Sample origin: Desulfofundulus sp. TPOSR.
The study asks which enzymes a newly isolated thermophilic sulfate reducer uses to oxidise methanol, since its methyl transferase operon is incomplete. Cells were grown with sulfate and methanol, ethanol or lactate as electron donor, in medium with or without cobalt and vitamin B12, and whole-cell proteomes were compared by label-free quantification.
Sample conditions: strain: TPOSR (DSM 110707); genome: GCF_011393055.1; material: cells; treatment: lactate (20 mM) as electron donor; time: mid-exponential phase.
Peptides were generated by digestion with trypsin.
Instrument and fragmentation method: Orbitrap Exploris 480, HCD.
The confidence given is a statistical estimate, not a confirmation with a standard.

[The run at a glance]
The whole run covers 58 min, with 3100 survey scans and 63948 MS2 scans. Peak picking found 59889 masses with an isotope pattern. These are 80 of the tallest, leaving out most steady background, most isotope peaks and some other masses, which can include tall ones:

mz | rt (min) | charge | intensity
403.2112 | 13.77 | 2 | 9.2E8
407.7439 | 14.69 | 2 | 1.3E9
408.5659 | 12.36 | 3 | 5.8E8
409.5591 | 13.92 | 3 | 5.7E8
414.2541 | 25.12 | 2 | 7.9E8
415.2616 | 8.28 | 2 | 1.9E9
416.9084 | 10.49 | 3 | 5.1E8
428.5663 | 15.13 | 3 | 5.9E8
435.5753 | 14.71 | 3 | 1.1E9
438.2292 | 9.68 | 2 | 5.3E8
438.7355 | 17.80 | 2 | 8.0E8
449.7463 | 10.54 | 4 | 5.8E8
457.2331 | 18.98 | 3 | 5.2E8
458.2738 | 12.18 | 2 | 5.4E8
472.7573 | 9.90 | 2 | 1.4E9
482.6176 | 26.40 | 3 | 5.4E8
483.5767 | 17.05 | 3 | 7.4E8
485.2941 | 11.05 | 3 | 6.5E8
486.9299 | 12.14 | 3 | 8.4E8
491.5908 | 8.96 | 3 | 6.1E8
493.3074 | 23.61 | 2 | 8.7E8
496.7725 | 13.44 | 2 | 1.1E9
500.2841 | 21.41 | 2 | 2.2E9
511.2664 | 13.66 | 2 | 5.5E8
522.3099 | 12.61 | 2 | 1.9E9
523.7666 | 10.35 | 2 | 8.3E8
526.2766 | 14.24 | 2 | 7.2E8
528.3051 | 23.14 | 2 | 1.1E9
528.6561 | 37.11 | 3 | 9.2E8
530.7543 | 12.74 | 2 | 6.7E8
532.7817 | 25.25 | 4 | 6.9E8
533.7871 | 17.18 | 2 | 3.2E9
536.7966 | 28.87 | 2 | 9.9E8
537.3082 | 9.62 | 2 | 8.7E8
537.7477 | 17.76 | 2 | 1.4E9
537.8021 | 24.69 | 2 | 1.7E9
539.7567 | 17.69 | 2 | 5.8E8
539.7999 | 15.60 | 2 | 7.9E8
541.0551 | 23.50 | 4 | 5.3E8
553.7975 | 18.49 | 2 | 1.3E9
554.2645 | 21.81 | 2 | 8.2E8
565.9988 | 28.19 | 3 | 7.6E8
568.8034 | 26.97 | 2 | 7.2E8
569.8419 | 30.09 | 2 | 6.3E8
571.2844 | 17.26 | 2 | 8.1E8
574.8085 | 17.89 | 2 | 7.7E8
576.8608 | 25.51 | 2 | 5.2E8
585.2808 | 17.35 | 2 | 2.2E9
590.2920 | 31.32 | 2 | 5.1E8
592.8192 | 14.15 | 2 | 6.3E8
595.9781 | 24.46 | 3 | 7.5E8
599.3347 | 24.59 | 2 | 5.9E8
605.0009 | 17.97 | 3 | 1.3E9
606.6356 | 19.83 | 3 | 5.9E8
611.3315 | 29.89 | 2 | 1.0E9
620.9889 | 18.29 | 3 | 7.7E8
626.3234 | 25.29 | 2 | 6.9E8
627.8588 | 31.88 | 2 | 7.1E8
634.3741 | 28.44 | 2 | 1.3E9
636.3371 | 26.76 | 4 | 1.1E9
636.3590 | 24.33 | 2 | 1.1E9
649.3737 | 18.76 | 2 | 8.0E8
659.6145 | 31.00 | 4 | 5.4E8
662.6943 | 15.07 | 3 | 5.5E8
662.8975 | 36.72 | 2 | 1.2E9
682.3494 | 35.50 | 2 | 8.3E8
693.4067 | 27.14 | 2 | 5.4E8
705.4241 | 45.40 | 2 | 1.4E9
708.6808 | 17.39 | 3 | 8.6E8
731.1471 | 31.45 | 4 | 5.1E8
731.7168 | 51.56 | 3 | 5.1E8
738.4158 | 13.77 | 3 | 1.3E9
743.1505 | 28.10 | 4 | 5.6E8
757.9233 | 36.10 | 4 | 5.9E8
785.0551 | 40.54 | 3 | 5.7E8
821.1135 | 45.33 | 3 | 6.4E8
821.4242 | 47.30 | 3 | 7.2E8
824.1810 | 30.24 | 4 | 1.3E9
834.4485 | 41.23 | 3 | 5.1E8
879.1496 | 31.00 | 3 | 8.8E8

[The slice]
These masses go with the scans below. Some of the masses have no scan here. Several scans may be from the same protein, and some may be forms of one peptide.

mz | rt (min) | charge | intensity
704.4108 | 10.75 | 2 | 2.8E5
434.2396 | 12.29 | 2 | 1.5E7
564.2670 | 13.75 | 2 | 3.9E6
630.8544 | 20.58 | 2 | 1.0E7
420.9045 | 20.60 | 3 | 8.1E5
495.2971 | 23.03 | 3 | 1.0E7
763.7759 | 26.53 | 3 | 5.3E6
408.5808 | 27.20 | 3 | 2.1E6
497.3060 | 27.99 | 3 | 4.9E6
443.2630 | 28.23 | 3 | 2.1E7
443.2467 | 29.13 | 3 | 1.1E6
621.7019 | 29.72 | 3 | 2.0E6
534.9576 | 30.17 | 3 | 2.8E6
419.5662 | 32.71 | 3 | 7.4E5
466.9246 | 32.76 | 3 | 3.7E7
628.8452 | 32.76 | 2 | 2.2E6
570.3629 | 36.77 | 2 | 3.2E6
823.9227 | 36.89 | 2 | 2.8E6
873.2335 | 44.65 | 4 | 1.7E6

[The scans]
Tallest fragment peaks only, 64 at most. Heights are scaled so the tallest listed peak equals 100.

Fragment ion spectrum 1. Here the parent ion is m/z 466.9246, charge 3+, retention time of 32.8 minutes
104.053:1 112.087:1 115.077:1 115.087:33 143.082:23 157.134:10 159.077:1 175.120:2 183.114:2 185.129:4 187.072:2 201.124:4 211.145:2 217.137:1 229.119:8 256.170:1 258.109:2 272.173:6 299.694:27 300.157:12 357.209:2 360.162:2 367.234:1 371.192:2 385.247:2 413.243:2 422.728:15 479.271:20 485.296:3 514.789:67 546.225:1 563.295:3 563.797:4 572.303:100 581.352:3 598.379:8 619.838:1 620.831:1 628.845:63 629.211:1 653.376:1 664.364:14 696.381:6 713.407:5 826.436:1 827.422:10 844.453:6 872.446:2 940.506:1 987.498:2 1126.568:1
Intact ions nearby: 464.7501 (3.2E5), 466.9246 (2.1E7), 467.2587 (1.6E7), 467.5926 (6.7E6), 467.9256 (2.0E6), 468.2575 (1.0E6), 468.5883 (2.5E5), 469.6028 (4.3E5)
Assigned peaks: 175.12 [y1 +R], 272.17 [y2 +P], 485.30 [y4 +GR], 598.38 [y5 +L], 299.69 [y5(2+)], 713.41 [y6 +D], 357.21 [y6(2+)], 844.45 [y7 +M], 422.73 [y7(2+)], 479.27 [y8(2+) +I], 514.79 [y9(2+) +A], 572.30 [y10(2+) +D], 628.85 [y11(2+) +L], 664.36 [y12(2+) +A], 143.08 [b2 +AA], 256.17 [b3 +L], 371.19 [b4 +D], 581.35 [y5-17], 696.38 [y6-17], 826.44 [y7-18], 827.42 [y7-17], 940.51 [y8-17], 1126.57 [y10-17], 563.30 [y10-18(2+)], 619.84 [y11-18(2+)], 115.09 [a2], 157.13 [internal AL-28], 159.08 [internal DA-28], 185.13 [internal AL], 187.07 [internal DA], 201.12 [internal LD-28], 229.12 [internal LD], 300.16 [internal ALD], 360.16 [internal IMD], 413.24 [internal LDAI], 104.05 [imm(M)], 112.09 [imm(R-17)], 563.80 [y10-18(2+) 13C]
Proposed peptide: AALDAIMDLGRPR, very strong, 99%
Source protein: Bifunctional protein PyrR (pyrR, A0A1M6BTN6, Desulfofundulus thermosubterraneus)

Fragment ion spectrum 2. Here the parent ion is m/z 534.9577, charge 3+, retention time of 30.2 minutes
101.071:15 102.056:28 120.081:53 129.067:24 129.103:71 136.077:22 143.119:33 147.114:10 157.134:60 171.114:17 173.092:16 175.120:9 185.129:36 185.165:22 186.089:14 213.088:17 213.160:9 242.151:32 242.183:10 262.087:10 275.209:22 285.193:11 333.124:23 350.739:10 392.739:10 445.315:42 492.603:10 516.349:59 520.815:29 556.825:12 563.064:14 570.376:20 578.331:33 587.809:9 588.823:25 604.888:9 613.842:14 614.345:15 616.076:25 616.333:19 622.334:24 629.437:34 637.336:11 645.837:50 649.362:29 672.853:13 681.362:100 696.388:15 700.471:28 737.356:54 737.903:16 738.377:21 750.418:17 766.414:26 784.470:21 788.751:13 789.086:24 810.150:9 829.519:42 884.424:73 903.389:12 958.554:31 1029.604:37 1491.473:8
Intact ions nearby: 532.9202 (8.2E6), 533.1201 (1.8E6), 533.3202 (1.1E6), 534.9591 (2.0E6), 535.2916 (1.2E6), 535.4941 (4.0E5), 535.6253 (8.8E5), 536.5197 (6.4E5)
Assigned peaks: no assignments
Proposed peptide: no peptide assigned

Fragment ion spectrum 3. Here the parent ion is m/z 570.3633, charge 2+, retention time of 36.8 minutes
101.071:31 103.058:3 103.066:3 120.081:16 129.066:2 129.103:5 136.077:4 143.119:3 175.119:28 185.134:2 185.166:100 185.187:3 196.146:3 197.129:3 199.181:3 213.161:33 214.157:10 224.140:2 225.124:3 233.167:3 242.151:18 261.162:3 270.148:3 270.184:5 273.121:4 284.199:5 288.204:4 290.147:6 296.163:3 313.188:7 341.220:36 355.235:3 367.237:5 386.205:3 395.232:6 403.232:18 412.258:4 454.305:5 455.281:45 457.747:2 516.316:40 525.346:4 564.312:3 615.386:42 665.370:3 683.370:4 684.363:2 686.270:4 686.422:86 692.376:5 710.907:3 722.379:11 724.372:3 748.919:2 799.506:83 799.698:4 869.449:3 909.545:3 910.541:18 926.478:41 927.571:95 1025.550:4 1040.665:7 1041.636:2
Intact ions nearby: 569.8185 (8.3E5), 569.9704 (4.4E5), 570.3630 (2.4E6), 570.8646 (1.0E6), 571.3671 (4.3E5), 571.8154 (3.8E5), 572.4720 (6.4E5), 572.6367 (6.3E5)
Assigned peaks: 175.12 [y1 +R], 290.15 [y2 +D], 403.23 [y3 +I], 516.32 [y4 +L], 615.39 [y5 +V], 686.42 [y6 +A], 799.51 [y7 +L], 927.57 [y8 +Q], 213.16 [b2 +VI], 341.22 [b3 +Q], 454.31 [b4 +L], 525.35 [b5 +A], 273.12 [y2-17], 386.21 [y3-17], 910.54 [y8-17], 455.28 [y8-18(2+)], 185.17 [a2], 214.16 [internal IQ-28], 242.15 [internal IQ], 284.20 [internal LAV], 313.19 [internal QLA], 355.24 [internal IQL], 412.26 [internal QLAV], 101.07 [imm(Q)]
Proposed peptide: VIQLAVLIDR, very strong, 99%
Source protein: Bifunctional protein PyrR (pyrR, A0A1M6BTN6, Desulfofundulus thermosubterraneus)

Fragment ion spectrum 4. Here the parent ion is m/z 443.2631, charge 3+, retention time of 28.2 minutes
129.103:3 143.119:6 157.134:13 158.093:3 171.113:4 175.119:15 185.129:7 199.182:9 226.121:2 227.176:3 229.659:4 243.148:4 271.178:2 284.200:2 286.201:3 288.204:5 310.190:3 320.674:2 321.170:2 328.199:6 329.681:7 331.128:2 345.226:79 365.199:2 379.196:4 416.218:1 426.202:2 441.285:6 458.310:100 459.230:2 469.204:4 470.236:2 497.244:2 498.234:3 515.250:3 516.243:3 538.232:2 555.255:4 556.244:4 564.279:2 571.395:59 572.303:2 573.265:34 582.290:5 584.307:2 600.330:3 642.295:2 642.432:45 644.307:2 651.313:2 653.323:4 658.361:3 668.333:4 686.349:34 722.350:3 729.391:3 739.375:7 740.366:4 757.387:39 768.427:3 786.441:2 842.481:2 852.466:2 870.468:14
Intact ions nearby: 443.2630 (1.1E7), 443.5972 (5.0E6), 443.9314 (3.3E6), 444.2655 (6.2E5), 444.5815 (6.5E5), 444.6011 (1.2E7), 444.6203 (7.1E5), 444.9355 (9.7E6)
Assigned peaks: 175.12 [y1 +R], 288.20 [y2 +I], 345.23 [y3 +G], 458.31 [y4 +I], 229.66 [y4(2+)], 571.40 [y5 +L], 286.20 [y5(2+)], 642.43 [y6 +A], 243.15 [b2 +NK], 516.24 [b5 +GTD], 573.27 [b6 +G], 686.35 [b7 +L], 757.39 [b8 +A], 379.20 [b8(2+)], 870.47 [b9 +L], 158.09 [y1-17], 271.18 [y2-17], 328.20 [y3-17], 441.29 [y4-17], 226.12 [b2-17], 498.23 [b5-18], 555.26 [b6-18], 556.24 [b6-17], 668.33 [b7-18], 739.38 [b8-18], 740.37 [b8-17], 852.47 [b9-18], 729.39 [a8], 842.48 [a9], 143.12 [internal GL-28], 157.13 [internal LA-28], 171.11 [internal GL], 185.13 [internal LA], 199.18 [internal LI-28], 227.18 [internal LI], 284.20 [internal LIG], 331.13 [internal GTDG]
Proposed peptide: NKGTDGLALIGIR, very strong, 98%
Source protein: Bifunctional protein PyrR (pyrR, A0A1M6BTN6, Desulfofundulus thermosubterraneus)

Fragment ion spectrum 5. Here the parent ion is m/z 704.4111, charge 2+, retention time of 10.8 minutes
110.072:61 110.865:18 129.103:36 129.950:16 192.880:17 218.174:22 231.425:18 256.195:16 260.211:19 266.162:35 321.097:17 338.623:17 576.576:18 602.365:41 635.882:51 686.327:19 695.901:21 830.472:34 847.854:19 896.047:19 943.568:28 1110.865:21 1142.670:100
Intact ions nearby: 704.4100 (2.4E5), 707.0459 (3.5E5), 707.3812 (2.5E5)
Assigned peaks: 602.37 [y5], 830.47 [y7 +LD], 943.57 [y8 +I], 1142.67 [y10 +AQ], 635.88 [y11(2+) +K], 266.16 [b2 +HK], 695.90 [p-17(2+)], 110.07 [imm(H)]
Proposed peptide: HKAQILDKEGIR, strong, 90%
Source protein: Bifunctional protein PyrR (pyrR, A0A1M6BTN6, Desulfofundulus thermosubterraneus)

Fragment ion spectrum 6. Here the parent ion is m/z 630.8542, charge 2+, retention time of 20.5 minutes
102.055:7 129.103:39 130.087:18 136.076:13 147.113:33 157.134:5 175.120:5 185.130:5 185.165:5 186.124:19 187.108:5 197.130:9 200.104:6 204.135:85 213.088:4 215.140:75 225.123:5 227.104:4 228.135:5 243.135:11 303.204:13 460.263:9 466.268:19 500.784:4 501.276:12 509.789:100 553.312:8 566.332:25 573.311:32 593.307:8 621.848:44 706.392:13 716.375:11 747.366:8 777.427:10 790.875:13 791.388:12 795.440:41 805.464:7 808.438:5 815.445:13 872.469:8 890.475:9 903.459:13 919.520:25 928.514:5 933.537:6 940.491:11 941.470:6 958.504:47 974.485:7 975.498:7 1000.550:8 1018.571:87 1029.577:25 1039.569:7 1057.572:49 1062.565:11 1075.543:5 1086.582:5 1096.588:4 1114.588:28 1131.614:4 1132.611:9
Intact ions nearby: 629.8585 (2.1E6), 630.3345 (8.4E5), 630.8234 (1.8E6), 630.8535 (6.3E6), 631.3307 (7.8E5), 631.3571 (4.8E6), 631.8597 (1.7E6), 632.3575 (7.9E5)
Assigned peaks: 147.11 [y1 +K], 204.14 [y2 +G], 303.20 [y3 +V], 466.27 [y4 +Y], 808.44 [y7 +RAD], 1018.57 [y9 +PI], 509.79 [y9(2+)], 566.33 [y10(2+) +L], 243.14 [b2 +EL], 795.44 [b7], 958.50 [b8 +Y], 1057.57 [b9 +V], 1114.59 [b10 +G], 129.10 [y1-18], 130.09 [y1-17], 186.12 [y2-18], 187.11 [y2-17], 500.78 [y9-18(2+)], 501.28 [y9-17(2+)], 225.12 [b2-18], 777.43 [b7-18], 940.49 [b8-18], 941.47 [b8-17], 1039.57 [b9-18], 1096.59 [b10-18], 102.06 [a1], 215.14 [a2], 1029.58 [a9], 621.85 [p-18(2+)], 553.31 [internal PIRAD], 716.38 [internal PIRADY], 136.08 [imm(Y)]
Proposed peptide: ELPIRADYVGK, very strong, 99%
Source protein: Bifunctional protein PyrR (pyrR, A0A1M6BTN6, Desulfofundulus thermosubterraneus)

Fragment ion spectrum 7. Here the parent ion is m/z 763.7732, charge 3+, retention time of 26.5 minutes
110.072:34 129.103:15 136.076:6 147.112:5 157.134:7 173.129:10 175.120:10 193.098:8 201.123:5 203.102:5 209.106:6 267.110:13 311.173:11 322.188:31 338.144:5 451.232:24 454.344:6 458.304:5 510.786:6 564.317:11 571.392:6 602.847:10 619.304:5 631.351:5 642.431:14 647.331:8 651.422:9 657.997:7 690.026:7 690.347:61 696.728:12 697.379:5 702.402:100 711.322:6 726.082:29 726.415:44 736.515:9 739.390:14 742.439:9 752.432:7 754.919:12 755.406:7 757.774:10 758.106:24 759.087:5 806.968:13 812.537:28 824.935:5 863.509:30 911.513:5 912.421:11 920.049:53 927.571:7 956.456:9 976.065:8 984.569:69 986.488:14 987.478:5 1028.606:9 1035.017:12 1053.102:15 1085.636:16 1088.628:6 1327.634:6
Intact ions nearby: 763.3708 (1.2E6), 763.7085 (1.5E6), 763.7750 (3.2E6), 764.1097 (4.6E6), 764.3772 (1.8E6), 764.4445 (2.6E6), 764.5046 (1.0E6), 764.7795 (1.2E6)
Against scan 4, this peptide measures about 961.53 Da heavier. Recurring here: that scan's y1, y4, y5 and y6.
Assigned peaks: 175.12 [y1 +R], 458.30 [y4 +IGI], 571.39 [y5 +L], 642.43 [y6 +A], 812.54 [y8 +GL], 927.57 [y9 +D], 1028.61 [y10 +T], 1085.64 [y11 +G], 742.44 [y14(2+) +RNK], 806.97 [y15(2+) +E], 863.51 [y16(2+) +I], 920.05 [y17(2+) +I], 984.57 [y18(2+) +E], 1053.10 [y19(2+) +H], 702.40 [y19(3+)], 1088.63 [y20(2+) +A], 726.08 [y20(3+)], 322.19 [b3 +IAH], 451.23 [b4 +E], 564.32 [b5 +I], 602.85 [b10(2+)], 631.35 [b11(2+) +G], 739.39 [b13(2+) +TD], 976.07 [y18-17(2+)], 157.13 [a2], 757.77 [p-18(3+)], 758.11 [p-17(3+)], 209.11 [internal AH], 267.11 [internal HE], 110.07 [imm(H)], 726.42 [y20(3+) 13C]
Proposed peptide: IAHEIIERNKGTDGLALIGIR, very strong, 99%
Source protein: Bifunctional protein PyrR (pyrR, A0A1M6BTN6, Desulfofundulus thermosubterraneus)

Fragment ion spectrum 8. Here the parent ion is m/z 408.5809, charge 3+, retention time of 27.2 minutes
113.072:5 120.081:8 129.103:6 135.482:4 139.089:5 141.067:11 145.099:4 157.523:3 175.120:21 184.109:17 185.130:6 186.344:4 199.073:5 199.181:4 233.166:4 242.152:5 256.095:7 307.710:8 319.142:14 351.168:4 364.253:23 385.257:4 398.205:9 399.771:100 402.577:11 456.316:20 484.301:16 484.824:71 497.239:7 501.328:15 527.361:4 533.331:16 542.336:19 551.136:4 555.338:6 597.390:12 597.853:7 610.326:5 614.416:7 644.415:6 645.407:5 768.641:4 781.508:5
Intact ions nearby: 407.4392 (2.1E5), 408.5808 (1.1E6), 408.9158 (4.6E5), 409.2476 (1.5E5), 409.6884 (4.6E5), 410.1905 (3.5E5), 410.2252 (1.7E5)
Assigned peaks: 175.12 [y1 +R], 501.33 [y4 +GIR], 614.42 [y5 +I], 307.71 [y5(2+)], 364.25 [y6(2+) +L], 399.77 [y7(2+) +A], 456.32 [y8(2+) +L], 484.82 [y9(2+) +G], 542.34 [y10(2+) +D], 141.07 [b2 +GT[Dehydrated]], 256.10 [b3 +D], 497.24 [b6 +GLA], 610.33 [b7 +L], 484.30 [y4-17], 597.39 [y5-17], 781.51 [y7-17], 533.33 [y10-18(2+)], 113.07 [a2], 402.58 [p-18(3+)], 185.13 [internal LA], 199.07 [internal T[Dehydrated]D], 242.15 [internal GLA]
Proposed peptide: GT[Dehydrated]DGLALIGIRR, moderate, 65%; else GTD[Dehydrated]GLALIGIRR, very weak, 20%
Source protein: Bifunctional protein PyrR (pyrR, A0A1M6BTN6, Desulfofundulus thermosubterraneus)

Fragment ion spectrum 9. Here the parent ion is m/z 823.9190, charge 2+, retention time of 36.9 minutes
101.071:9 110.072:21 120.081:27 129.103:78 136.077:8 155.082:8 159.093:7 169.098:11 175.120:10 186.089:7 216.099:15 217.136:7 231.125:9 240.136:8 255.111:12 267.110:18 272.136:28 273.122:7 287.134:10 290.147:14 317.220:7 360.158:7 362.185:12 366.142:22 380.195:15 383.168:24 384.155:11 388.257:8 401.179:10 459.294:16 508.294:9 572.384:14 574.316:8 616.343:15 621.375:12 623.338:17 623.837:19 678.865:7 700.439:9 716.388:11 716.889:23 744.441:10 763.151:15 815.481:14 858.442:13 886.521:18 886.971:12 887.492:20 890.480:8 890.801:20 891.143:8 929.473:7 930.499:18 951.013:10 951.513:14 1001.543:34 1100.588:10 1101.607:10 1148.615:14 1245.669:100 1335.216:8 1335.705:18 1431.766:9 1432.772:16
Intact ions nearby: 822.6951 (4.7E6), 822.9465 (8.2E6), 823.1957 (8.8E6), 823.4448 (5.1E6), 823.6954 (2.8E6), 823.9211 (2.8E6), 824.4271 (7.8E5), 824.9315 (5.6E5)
Assigned peaks: 317.22 [y3 +GLK], 388.26 [y4 +A], 459.29 [y5 +A], 572.38 [y6 +L], 700.44 [y7 +Q], 886.52 [y8 +W], 1001.54 [y9 +D], 1148.62 [y10 +F], 1245.67 [y11 +P], 623.34 [y11(2+)], 216.10 [b3 +GGT], 273.12 [b4 +G], 401.18 [b5 +Q], 129.10 [y1-18], 255.11 [b4-18], 383.17 [b5-18], 384.16 [b5-17], 287.13 [internal TGQ], 360.16 [internal PFD], 101.07 [imm(Q)], 120.08 [imm(F)], 159.09 [imm(W)], 623.84 [y11(2+) 13C]
Proposed peptide: GGTGQPFDWQLAAGLK selected as M+1, strong, 90%
Source protein: N-(5'-phosphoribosyl)anthranilate isomerase (trpF, A0A1M6HGQ9, Desulfofundulus thermosubterraneus)

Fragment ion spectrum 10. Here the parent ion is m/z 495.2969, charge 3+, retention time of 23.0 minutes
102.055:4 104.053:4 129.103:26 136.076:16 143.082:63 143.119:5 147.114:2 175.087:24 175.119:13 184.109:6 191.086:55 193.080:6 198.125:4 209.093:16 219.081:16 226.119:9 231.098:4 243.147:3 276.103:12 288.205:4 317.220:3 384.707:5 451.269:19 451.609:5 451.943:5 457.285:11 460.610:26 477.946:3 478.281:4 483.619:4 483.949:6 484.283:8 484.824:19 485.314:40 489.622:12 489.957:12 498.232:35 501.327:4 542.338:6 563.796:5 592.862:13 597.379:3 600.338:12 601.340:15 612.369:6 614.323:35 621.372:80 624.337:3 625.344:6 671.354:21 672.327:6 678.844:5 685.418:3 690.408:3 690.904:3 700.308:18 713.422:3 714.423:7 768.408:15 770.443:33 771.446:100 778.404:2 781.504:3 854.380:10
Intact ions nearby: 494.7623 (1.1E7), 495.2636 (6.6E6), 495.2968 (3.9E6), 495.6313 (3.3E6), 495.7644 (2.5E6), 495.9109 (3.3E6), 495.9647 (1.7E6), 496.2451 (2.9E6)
Compared with scan 4, this peptide measures about 156.10 Da heavier. The peaks in common include that scan's b2 and y1. Shifted by that mass: that scan's y3 to 501.33 (y4 here).
Assigned peaks: 175.12 [y1 +R], 501.33 [y4 +GIR], 484.82 [y9(2+)], 542.34 [y10(2+) +D], 592.86 [y11(2+) +T], 621.37 [y12(2+) +G], 685.42 [y13(2+) +K], 457.29 [y13(3+)], 243.15 [b2 +NK], 781.50 [y7-17], 612.37 [y12-18(2+)], 226.12 [b2-17], 498.23 [b5-18], 489.62 [p-17(3+)], 489.96 [p-17(3+) 13C]
Proposed peptide: NKGTDGLALIGIRR, very strong, 99%
Source protein: Bifunctional protein PyrR (pyrR, A0A1M6BTN6, Desulfofundulus thermosubterraneus)

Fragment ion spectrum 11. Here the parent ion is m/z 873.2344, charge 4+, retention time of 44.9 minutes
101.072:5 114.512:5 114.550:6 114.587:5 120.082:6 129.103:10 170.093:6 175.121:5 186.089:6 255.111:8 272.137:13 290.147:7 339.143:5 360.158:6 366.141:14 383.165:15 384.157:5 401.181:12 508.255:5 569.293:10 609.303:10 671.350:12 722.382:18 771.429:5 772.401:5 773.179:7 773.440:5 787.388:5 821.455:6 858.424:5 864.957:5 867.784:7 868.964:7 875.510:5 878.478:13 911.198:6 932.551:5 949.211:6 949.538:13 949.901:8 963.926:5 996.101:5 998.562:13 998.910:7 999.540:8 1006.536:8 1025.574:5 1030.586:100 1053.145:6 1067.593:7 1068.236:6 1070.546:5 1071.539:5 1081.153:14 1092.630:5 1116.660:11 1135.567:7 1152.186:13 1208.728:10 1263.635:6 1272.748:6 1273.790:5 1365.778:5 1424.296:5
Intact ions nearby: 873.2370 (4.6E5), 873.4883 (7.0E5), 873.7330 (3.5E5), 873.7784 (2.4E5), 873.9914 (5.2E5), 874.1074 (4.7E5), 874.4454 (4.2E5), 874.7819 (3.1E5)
Assigned peaks: 175.12 [y1 +R], 671.35 [y6], 772.40 [y7 +T], 999.54 [y10 +GGL], 1070.55 [y11 +A], 875.51 [y17(2+)], 996.10 [y19(2+) +KL], 1081.15 [y21(2+) +GL], 1116.66 [y22(2+) +A], 1152.19 [y23(2+) +A], 1208.73 [y24(2+) +L], 1272.75 [y25(2+) +Q], 1365.78 [y26(2+) +W], 949.21 [y27(3+) +D], 1030.59 [y29(3+) +PF], 401.18 [b5], 255.11 [b4-18], 383.17 [b5-18], 384.16 [b5-17], 868.96 [p-17(4+)], 186.09 [internal GQ], 360.16 [internal PFD], 101.07 [imm(Q)], 120.08 [imm(F)], 949.54 [y27(3+) 13C]
Proposed peptide: GGTGQPFDWQLAAGLKLSRPLILAGGLTPENVGR, strong, 90%
Source protein: N-(5'-phosphoribosyl)anthranilate isomerase (trpF, A0A1M6HGQ9, Desulfofundulus thermosubterraneus)
Another precursor seems to contribute: SVDPAVLEM[Oxidation]IDVAQEQGVITAFDR (3+, m/z 873.78): 290.15 [y2], 508.26 [y4], 569.29 [b6], 609.30 [y5], 821.46 [y7], 878.48 [y8], 1006.54 [y9], 1071.54 [b10], 1263.64 [y11]

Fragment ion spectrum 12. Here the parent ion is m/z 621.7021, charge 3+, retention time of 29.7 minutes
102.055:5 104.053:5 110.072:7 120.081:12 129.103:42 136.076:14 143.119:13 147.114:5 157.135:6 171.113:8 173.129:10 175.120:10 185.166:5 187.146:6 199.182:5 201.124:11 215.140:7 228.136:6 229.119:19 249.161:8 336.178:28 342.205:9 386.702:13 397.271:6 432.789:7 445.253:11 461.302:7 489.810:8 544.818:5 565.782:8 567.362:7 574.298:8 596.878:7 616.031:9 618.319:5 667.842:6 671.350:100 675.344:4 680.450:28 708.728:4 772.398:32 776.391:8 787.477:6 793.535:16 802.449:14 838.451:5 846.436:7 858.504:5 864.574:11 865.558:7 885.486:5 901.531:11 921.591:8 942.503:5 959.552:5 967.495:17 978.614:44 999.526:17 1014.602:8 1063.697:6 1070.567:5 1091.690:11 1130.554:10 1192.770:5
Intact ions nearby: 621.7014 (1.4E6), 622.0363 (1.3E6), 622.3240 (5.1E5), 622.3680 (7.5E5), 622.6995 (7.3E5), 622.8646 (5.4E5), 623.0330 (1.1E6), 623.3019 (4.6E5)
Against scan 11, this peptide measures about 1626.82 Da lighter. The peaks in common include that scan's y1, y6, y7, y10 and y11.
Assigned peaks: 175.12 [y1 +R], 445.25 [y4 +NVG], 574.30 [y5 +E], 671.35 [y6 +P], 336.18 [y6(2+)], 772.40 [y7 +T], 386.70 [y7(2+)], 885.49 [y8 +L], 942.50 [y9 +G], 999.53 [y10 +G], 1070.57 [y11 +A], 201.12 [b2 +LS], 567.36 [b5 +RPL], 680.45 [b6 +I], 793.54 [b7 +L], 397.27 [b7(2+)], 864.57 [b8 +A], 432.79 [b8(2+)], 921.59 [b9 +G], 461.30 [b9(2+)], 978.61 [b10 +G], 489.81 [b10(2+)], 1091.69 [b11 +L], 596.88 [b12(2+) +T], 173.13 [a2], 1063.70 [a11], 616.03 [p-17(3+)], 143.12 [internal GL-28], 171.11 [internal GL], 187.15 [internal LT-28], 215.14 [internal LT], 228.14 [internal GGL], 102.06 [imm(E)]
Proposed peptide: LSRPLILAGGLTPENVGR, very strong, 99%
Source protein: N-(5'-phosphoribosyl)anthranilate isomerase (trpF, A0A1M6HGQ9, Desulfofundulus thermosubterraneus)

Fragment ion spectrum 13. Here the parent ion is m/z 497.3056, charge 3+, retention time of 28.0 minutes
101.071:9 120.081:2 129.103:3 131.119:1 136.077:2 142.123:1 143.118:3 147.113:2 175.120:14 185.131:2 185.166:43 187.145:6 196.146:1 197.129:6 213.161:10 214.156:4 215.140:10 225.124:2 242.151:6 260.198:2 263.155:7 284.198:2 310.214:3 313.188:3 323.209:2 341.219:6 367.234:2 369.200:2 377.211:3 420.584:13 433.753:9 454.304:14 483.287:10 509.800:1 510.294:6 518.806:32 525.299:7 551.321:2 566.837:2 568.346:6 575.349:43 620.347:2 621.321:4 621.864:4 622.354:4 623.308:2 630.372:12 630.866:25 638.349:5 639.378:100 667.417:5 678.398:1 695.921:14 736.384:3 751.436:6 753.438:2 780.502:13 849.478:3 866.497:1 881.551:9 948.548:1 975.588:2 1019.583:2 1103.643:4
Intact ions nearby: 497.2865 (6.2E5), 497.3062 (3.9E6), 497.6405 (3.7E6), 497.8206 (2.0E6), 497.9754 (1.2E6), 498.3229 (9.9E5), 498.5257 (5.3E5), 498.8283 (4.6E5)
Relative to scan 3, this peptide measures about 350.18 Da heavier. Shared peaks include scan 3's b2, b3, b4 and y1. Moved by the same mass: that scan's y4 to 866.50 (y7 here).
Assigned peaks: 175.12 [y1 +R], 369.20 [y3 +GH], 525.30 [y4 +R], 263.16 [y4(2+)], 377.21 [y6(2+) +ID], 866.50 [y7 +L], 433.75 [y7(2+)], 483.29 [y8(2+) +V], 518.81 [y9(2+) +A], 575.35 [y10(2+) +L], 639.38 [y11(2+) +Q], 695.92 [y12(2+) +I], 213.16 [b2 +VI], 341.22 [b3 +Q], 454.30 [b4 +L], 623.31 [y5-17], 736.38 [y6-17], 849.48 [y7-17], 948.55 [y8-17], 1019.58 [y9-17], 509.80 [y9-18(2+)], 510.29 [y9-17(2+)], 566.84 [y10-17(2+)], 630.37 [y11-18(2+)], 630.87 [y11-17(2+)], 323.21 [b3-18], 185.17 [a2], 185.13 [internal LA], 214.16 [internal IQ-28], 242.15 [internal IQ], 284.20 [internal LAV], 313.19 [internal QLA], 101.07 [imm(Q)]
Proposed peptide: VIQLAVLIDRGHR, very strong, 99%
Source protein: Bifunctional protein PyrR (pyrR, A0A1M6BTN6, Desulfofundulus thermosubterraneus)

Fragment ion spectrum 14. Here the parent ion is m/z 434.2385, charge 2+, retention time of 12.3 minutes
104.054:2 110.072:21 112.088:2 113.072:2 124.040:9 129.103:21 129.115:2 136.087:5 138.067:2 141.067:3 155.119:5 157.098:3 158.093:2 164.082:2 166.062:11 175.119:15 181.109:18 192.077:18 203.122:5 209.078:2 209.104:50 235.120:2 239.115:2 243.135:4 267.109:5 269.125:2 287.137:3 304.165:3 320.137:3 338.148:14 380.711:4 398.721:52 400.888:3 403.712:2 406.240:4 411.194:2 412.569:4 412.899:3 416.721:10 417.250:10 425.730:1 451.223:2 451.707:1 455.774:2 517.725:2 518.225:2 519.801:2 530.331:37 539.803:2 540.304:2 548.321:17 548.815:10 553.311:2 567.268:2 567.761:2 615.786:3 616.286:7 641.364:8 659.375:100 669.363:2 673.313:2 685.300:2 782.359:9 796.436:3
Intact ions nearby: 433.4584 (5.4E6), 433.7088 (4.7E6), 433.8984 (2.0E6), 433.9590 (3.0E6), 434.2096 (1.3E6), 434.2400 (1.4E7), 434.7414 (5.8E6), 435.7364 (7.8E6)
Assigned peaks: 175.12 [y1 +R], 304.17 [y2 +E], 417.25 [y3 +I], 530.33 [y4 +I], 659.38 [y5 +E], 796.44 [y6 +H], 398.72 [y6(2+)], 209.10 [b2 +AH], 338.15 [b3 +E], 158.09 [y1-17], 287.14 [y2-17], 641.36 [y5-18], 320.14 [b3-18], 181.11 [a2], 425.73 [p-17(2+)], 239.12 [internal HE-28], 243.14 [internal EI], 267.11 [internal HE], 110.07 [imm(H)], 112.09 [imm(R-17)], 129.12 [imm(R)]
Proposed peptide: AHEIIER, strong, 95%
Source protein: Bifunctional protein PyrR (pyrR, A0A1M6BTN6, Desulfofundulus thermosubterraneus)

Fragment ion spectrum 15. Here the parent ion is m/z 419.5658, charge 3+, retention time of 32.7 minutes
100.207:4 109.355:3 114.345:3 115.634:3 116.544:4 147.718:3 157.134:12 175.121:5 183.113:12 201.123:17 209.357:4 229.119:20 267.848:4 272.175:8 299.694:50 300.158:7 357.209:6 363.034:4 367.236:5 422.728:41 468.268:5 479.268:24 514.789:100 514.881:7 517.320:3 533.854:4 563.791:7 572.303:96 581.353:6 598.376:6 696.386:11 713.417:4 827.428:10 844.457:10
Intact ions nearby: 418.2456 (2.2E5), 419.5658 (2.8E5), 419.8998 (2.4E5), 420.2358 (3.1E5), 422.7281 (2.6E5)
Against scan 1, this peptide measures about 142.08 Da lighter. Shared peaks include scan 1's y5(2+), y6, y6(2+), y7, y7(2+), y8(2+), y9(2+) and y10(2+). Shifted by that mass: that scan's b4 to 229.12 (b2 here).
Assigned peaks: 175.12 [y1 +R], 272.18 [y2 +P], 598.38 [y5 +LGR], 299.69 [y5(2+)], 713.42 [y6 +D], 357.21 [y6(2+)], 844.46 [y7 +M], 422.73 [y7(2+)], 479.27 [y8(2+) +I], 514.79 [y9(2+) +A], 572.30 [y10(2+) +D], 229.12 [b2 +LD], 300.16 [b3 +A], 468.27 [y4-17], 581.35 [y5-17], 696.39 [y6-17], 827.43 [y7-17], 563.79 [y10-17(2+)], 201.12 [a2]
Proposed peptide: LDAIMDLGRPR, very strong, 99%
Source protein: Bifunctional protein PyrR (pyrR, A0A1M6BTN6, Desulfofundulus thermosubterraneus)

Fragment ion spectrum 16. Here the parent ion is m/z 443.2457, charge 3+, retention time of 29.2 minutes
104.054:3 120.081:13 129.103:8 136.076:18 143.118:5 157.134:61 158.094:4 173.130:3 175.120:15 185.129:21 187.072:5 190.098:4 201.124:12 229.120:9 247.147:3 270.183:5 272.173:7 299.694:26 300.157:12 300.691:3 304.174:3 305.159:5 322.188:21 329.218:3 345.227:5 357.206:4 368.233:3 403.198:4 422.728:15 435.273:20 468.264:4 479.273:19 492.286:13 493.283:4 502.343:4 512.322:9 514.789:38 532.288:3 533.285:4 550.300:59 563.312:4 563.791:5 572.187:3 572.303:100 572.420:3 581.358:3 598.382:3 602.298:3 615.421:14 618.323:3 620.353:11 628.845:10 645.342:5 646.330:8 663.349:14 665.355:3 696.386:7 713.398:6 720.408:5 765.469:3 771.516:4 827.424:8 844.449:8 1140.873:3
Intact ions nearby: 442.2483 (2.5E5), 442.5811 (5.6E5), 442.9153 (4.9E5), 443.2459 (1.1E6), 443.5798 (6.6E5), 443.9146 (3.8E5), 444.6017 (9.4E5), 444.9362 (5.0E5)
Compared with scan 1, the neutral mass is about 71.04 Da lighter. The peaks in common include scan 1's y5(2+), y6(2+), y7, y7(2+), y8(2+), y9(2+), y10(2+) and y11(2+). Shifted by that mass: that scan's b3 to 185.13 (b2 here), b4 to 300.16 (b3 here).
Assigned peaks: 175.12 [y1 +R], 272.17 [y2 +P], 598.38 [y5 +LGR], 299.69 [y5(2+)], 357.21 [y6(2+) +D], 844.45 [y7 +M], 422.73 [y7(2+)], 479.27 [y8(2+) +I], 514.79 [y9(2+) +A], 572.30 [y10(2+) +D], 628.85 [y11(2+) +L], 185.13 [b2 +AL], 300.16 [b3 +D], 158.09 [y1-17], 581.36 [y5-17], 696.39 [y6-17], 827.42 [y7-17], 563.79 [y10-17(2+)], 157.13 [a2], 187.07 [internal DA], 201.12 [internal LD-28], 229.12 [internal LD], 104.05 [imm(M)]
Proposed peptide: ALDAIMDLGRPR, very strong, 99%
Source protein: Bifunctional protein PyrR (pyrR, A0A1M6BTN6, Desulfofundulus thermosubterraneus)

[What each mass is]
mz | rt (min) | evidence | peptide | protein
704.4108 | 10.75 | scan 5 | HKAQILDKEGIR | pyrR
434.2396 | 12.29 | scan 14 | AHEIIER | pyrR
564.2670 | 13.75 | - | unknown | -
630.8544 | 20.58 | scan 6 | ELPIRADYVGK | pyrR
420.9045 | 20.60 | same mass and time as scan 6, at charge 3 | ELPIRADYVGK | pyrR
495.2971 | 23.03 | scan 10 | NKGTDGLALIGIRR | pyrR
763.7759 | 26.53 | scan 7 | IAHEIIERNKGTDGLALIGIR | pyrR
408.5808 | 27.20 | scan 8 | GT[Dehydrated]DGLALIGIRR (site uncertain) | pyrR
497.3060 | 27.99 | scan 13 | VIQLAVLIDRGHR | pyrR
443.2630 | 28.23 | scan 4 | NKGTDGLALIGIR | pyrR
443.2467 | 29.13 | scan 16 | ALDAIMDLGRPR | pyrR
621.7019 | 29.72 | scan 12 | LSRPLILAGGLTPENVGR | trpF
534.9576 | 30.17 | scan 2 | unknown | -
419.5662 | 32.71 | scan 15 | LDAIMDLGRPR | pyrR
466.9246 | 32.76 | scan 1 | AALDAIMDLGRPR | pyrR
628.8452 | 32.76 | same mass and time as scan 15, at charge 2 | LDAIMDLGRPR | pyrR
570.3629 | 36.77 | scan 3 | VIQLAVLIDR | pyrR
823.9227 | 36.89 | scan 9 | GGTGQPFDWQLAAGLK selected as M+1 | trpF
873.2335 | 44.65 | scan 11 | GGTGQPFDWQLAAGLKLSRPLILAGGLTPENVGR | trpF

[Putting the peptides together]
- Scans 1, 3, 4, 5, 6, 7, 8, 10, 13, 14, 15 and 16: 12 peptides of Bifunctional protein PyrR (pyrR, A0A1M6BTN6, Desulfofundulus thermosubterraneus). These scans cover residues 3-14, 20-41 and 114-150 of its 179 residues.
- Scans 9, 11 and 12: 3 peptides of N-(5'-phosphoribosyl)anthranilate isomerase (trpF, A0A1M6HGQ9, Desulfofundulus thermosubterraneus). These scans cover residues 131-164 of its 204 residues.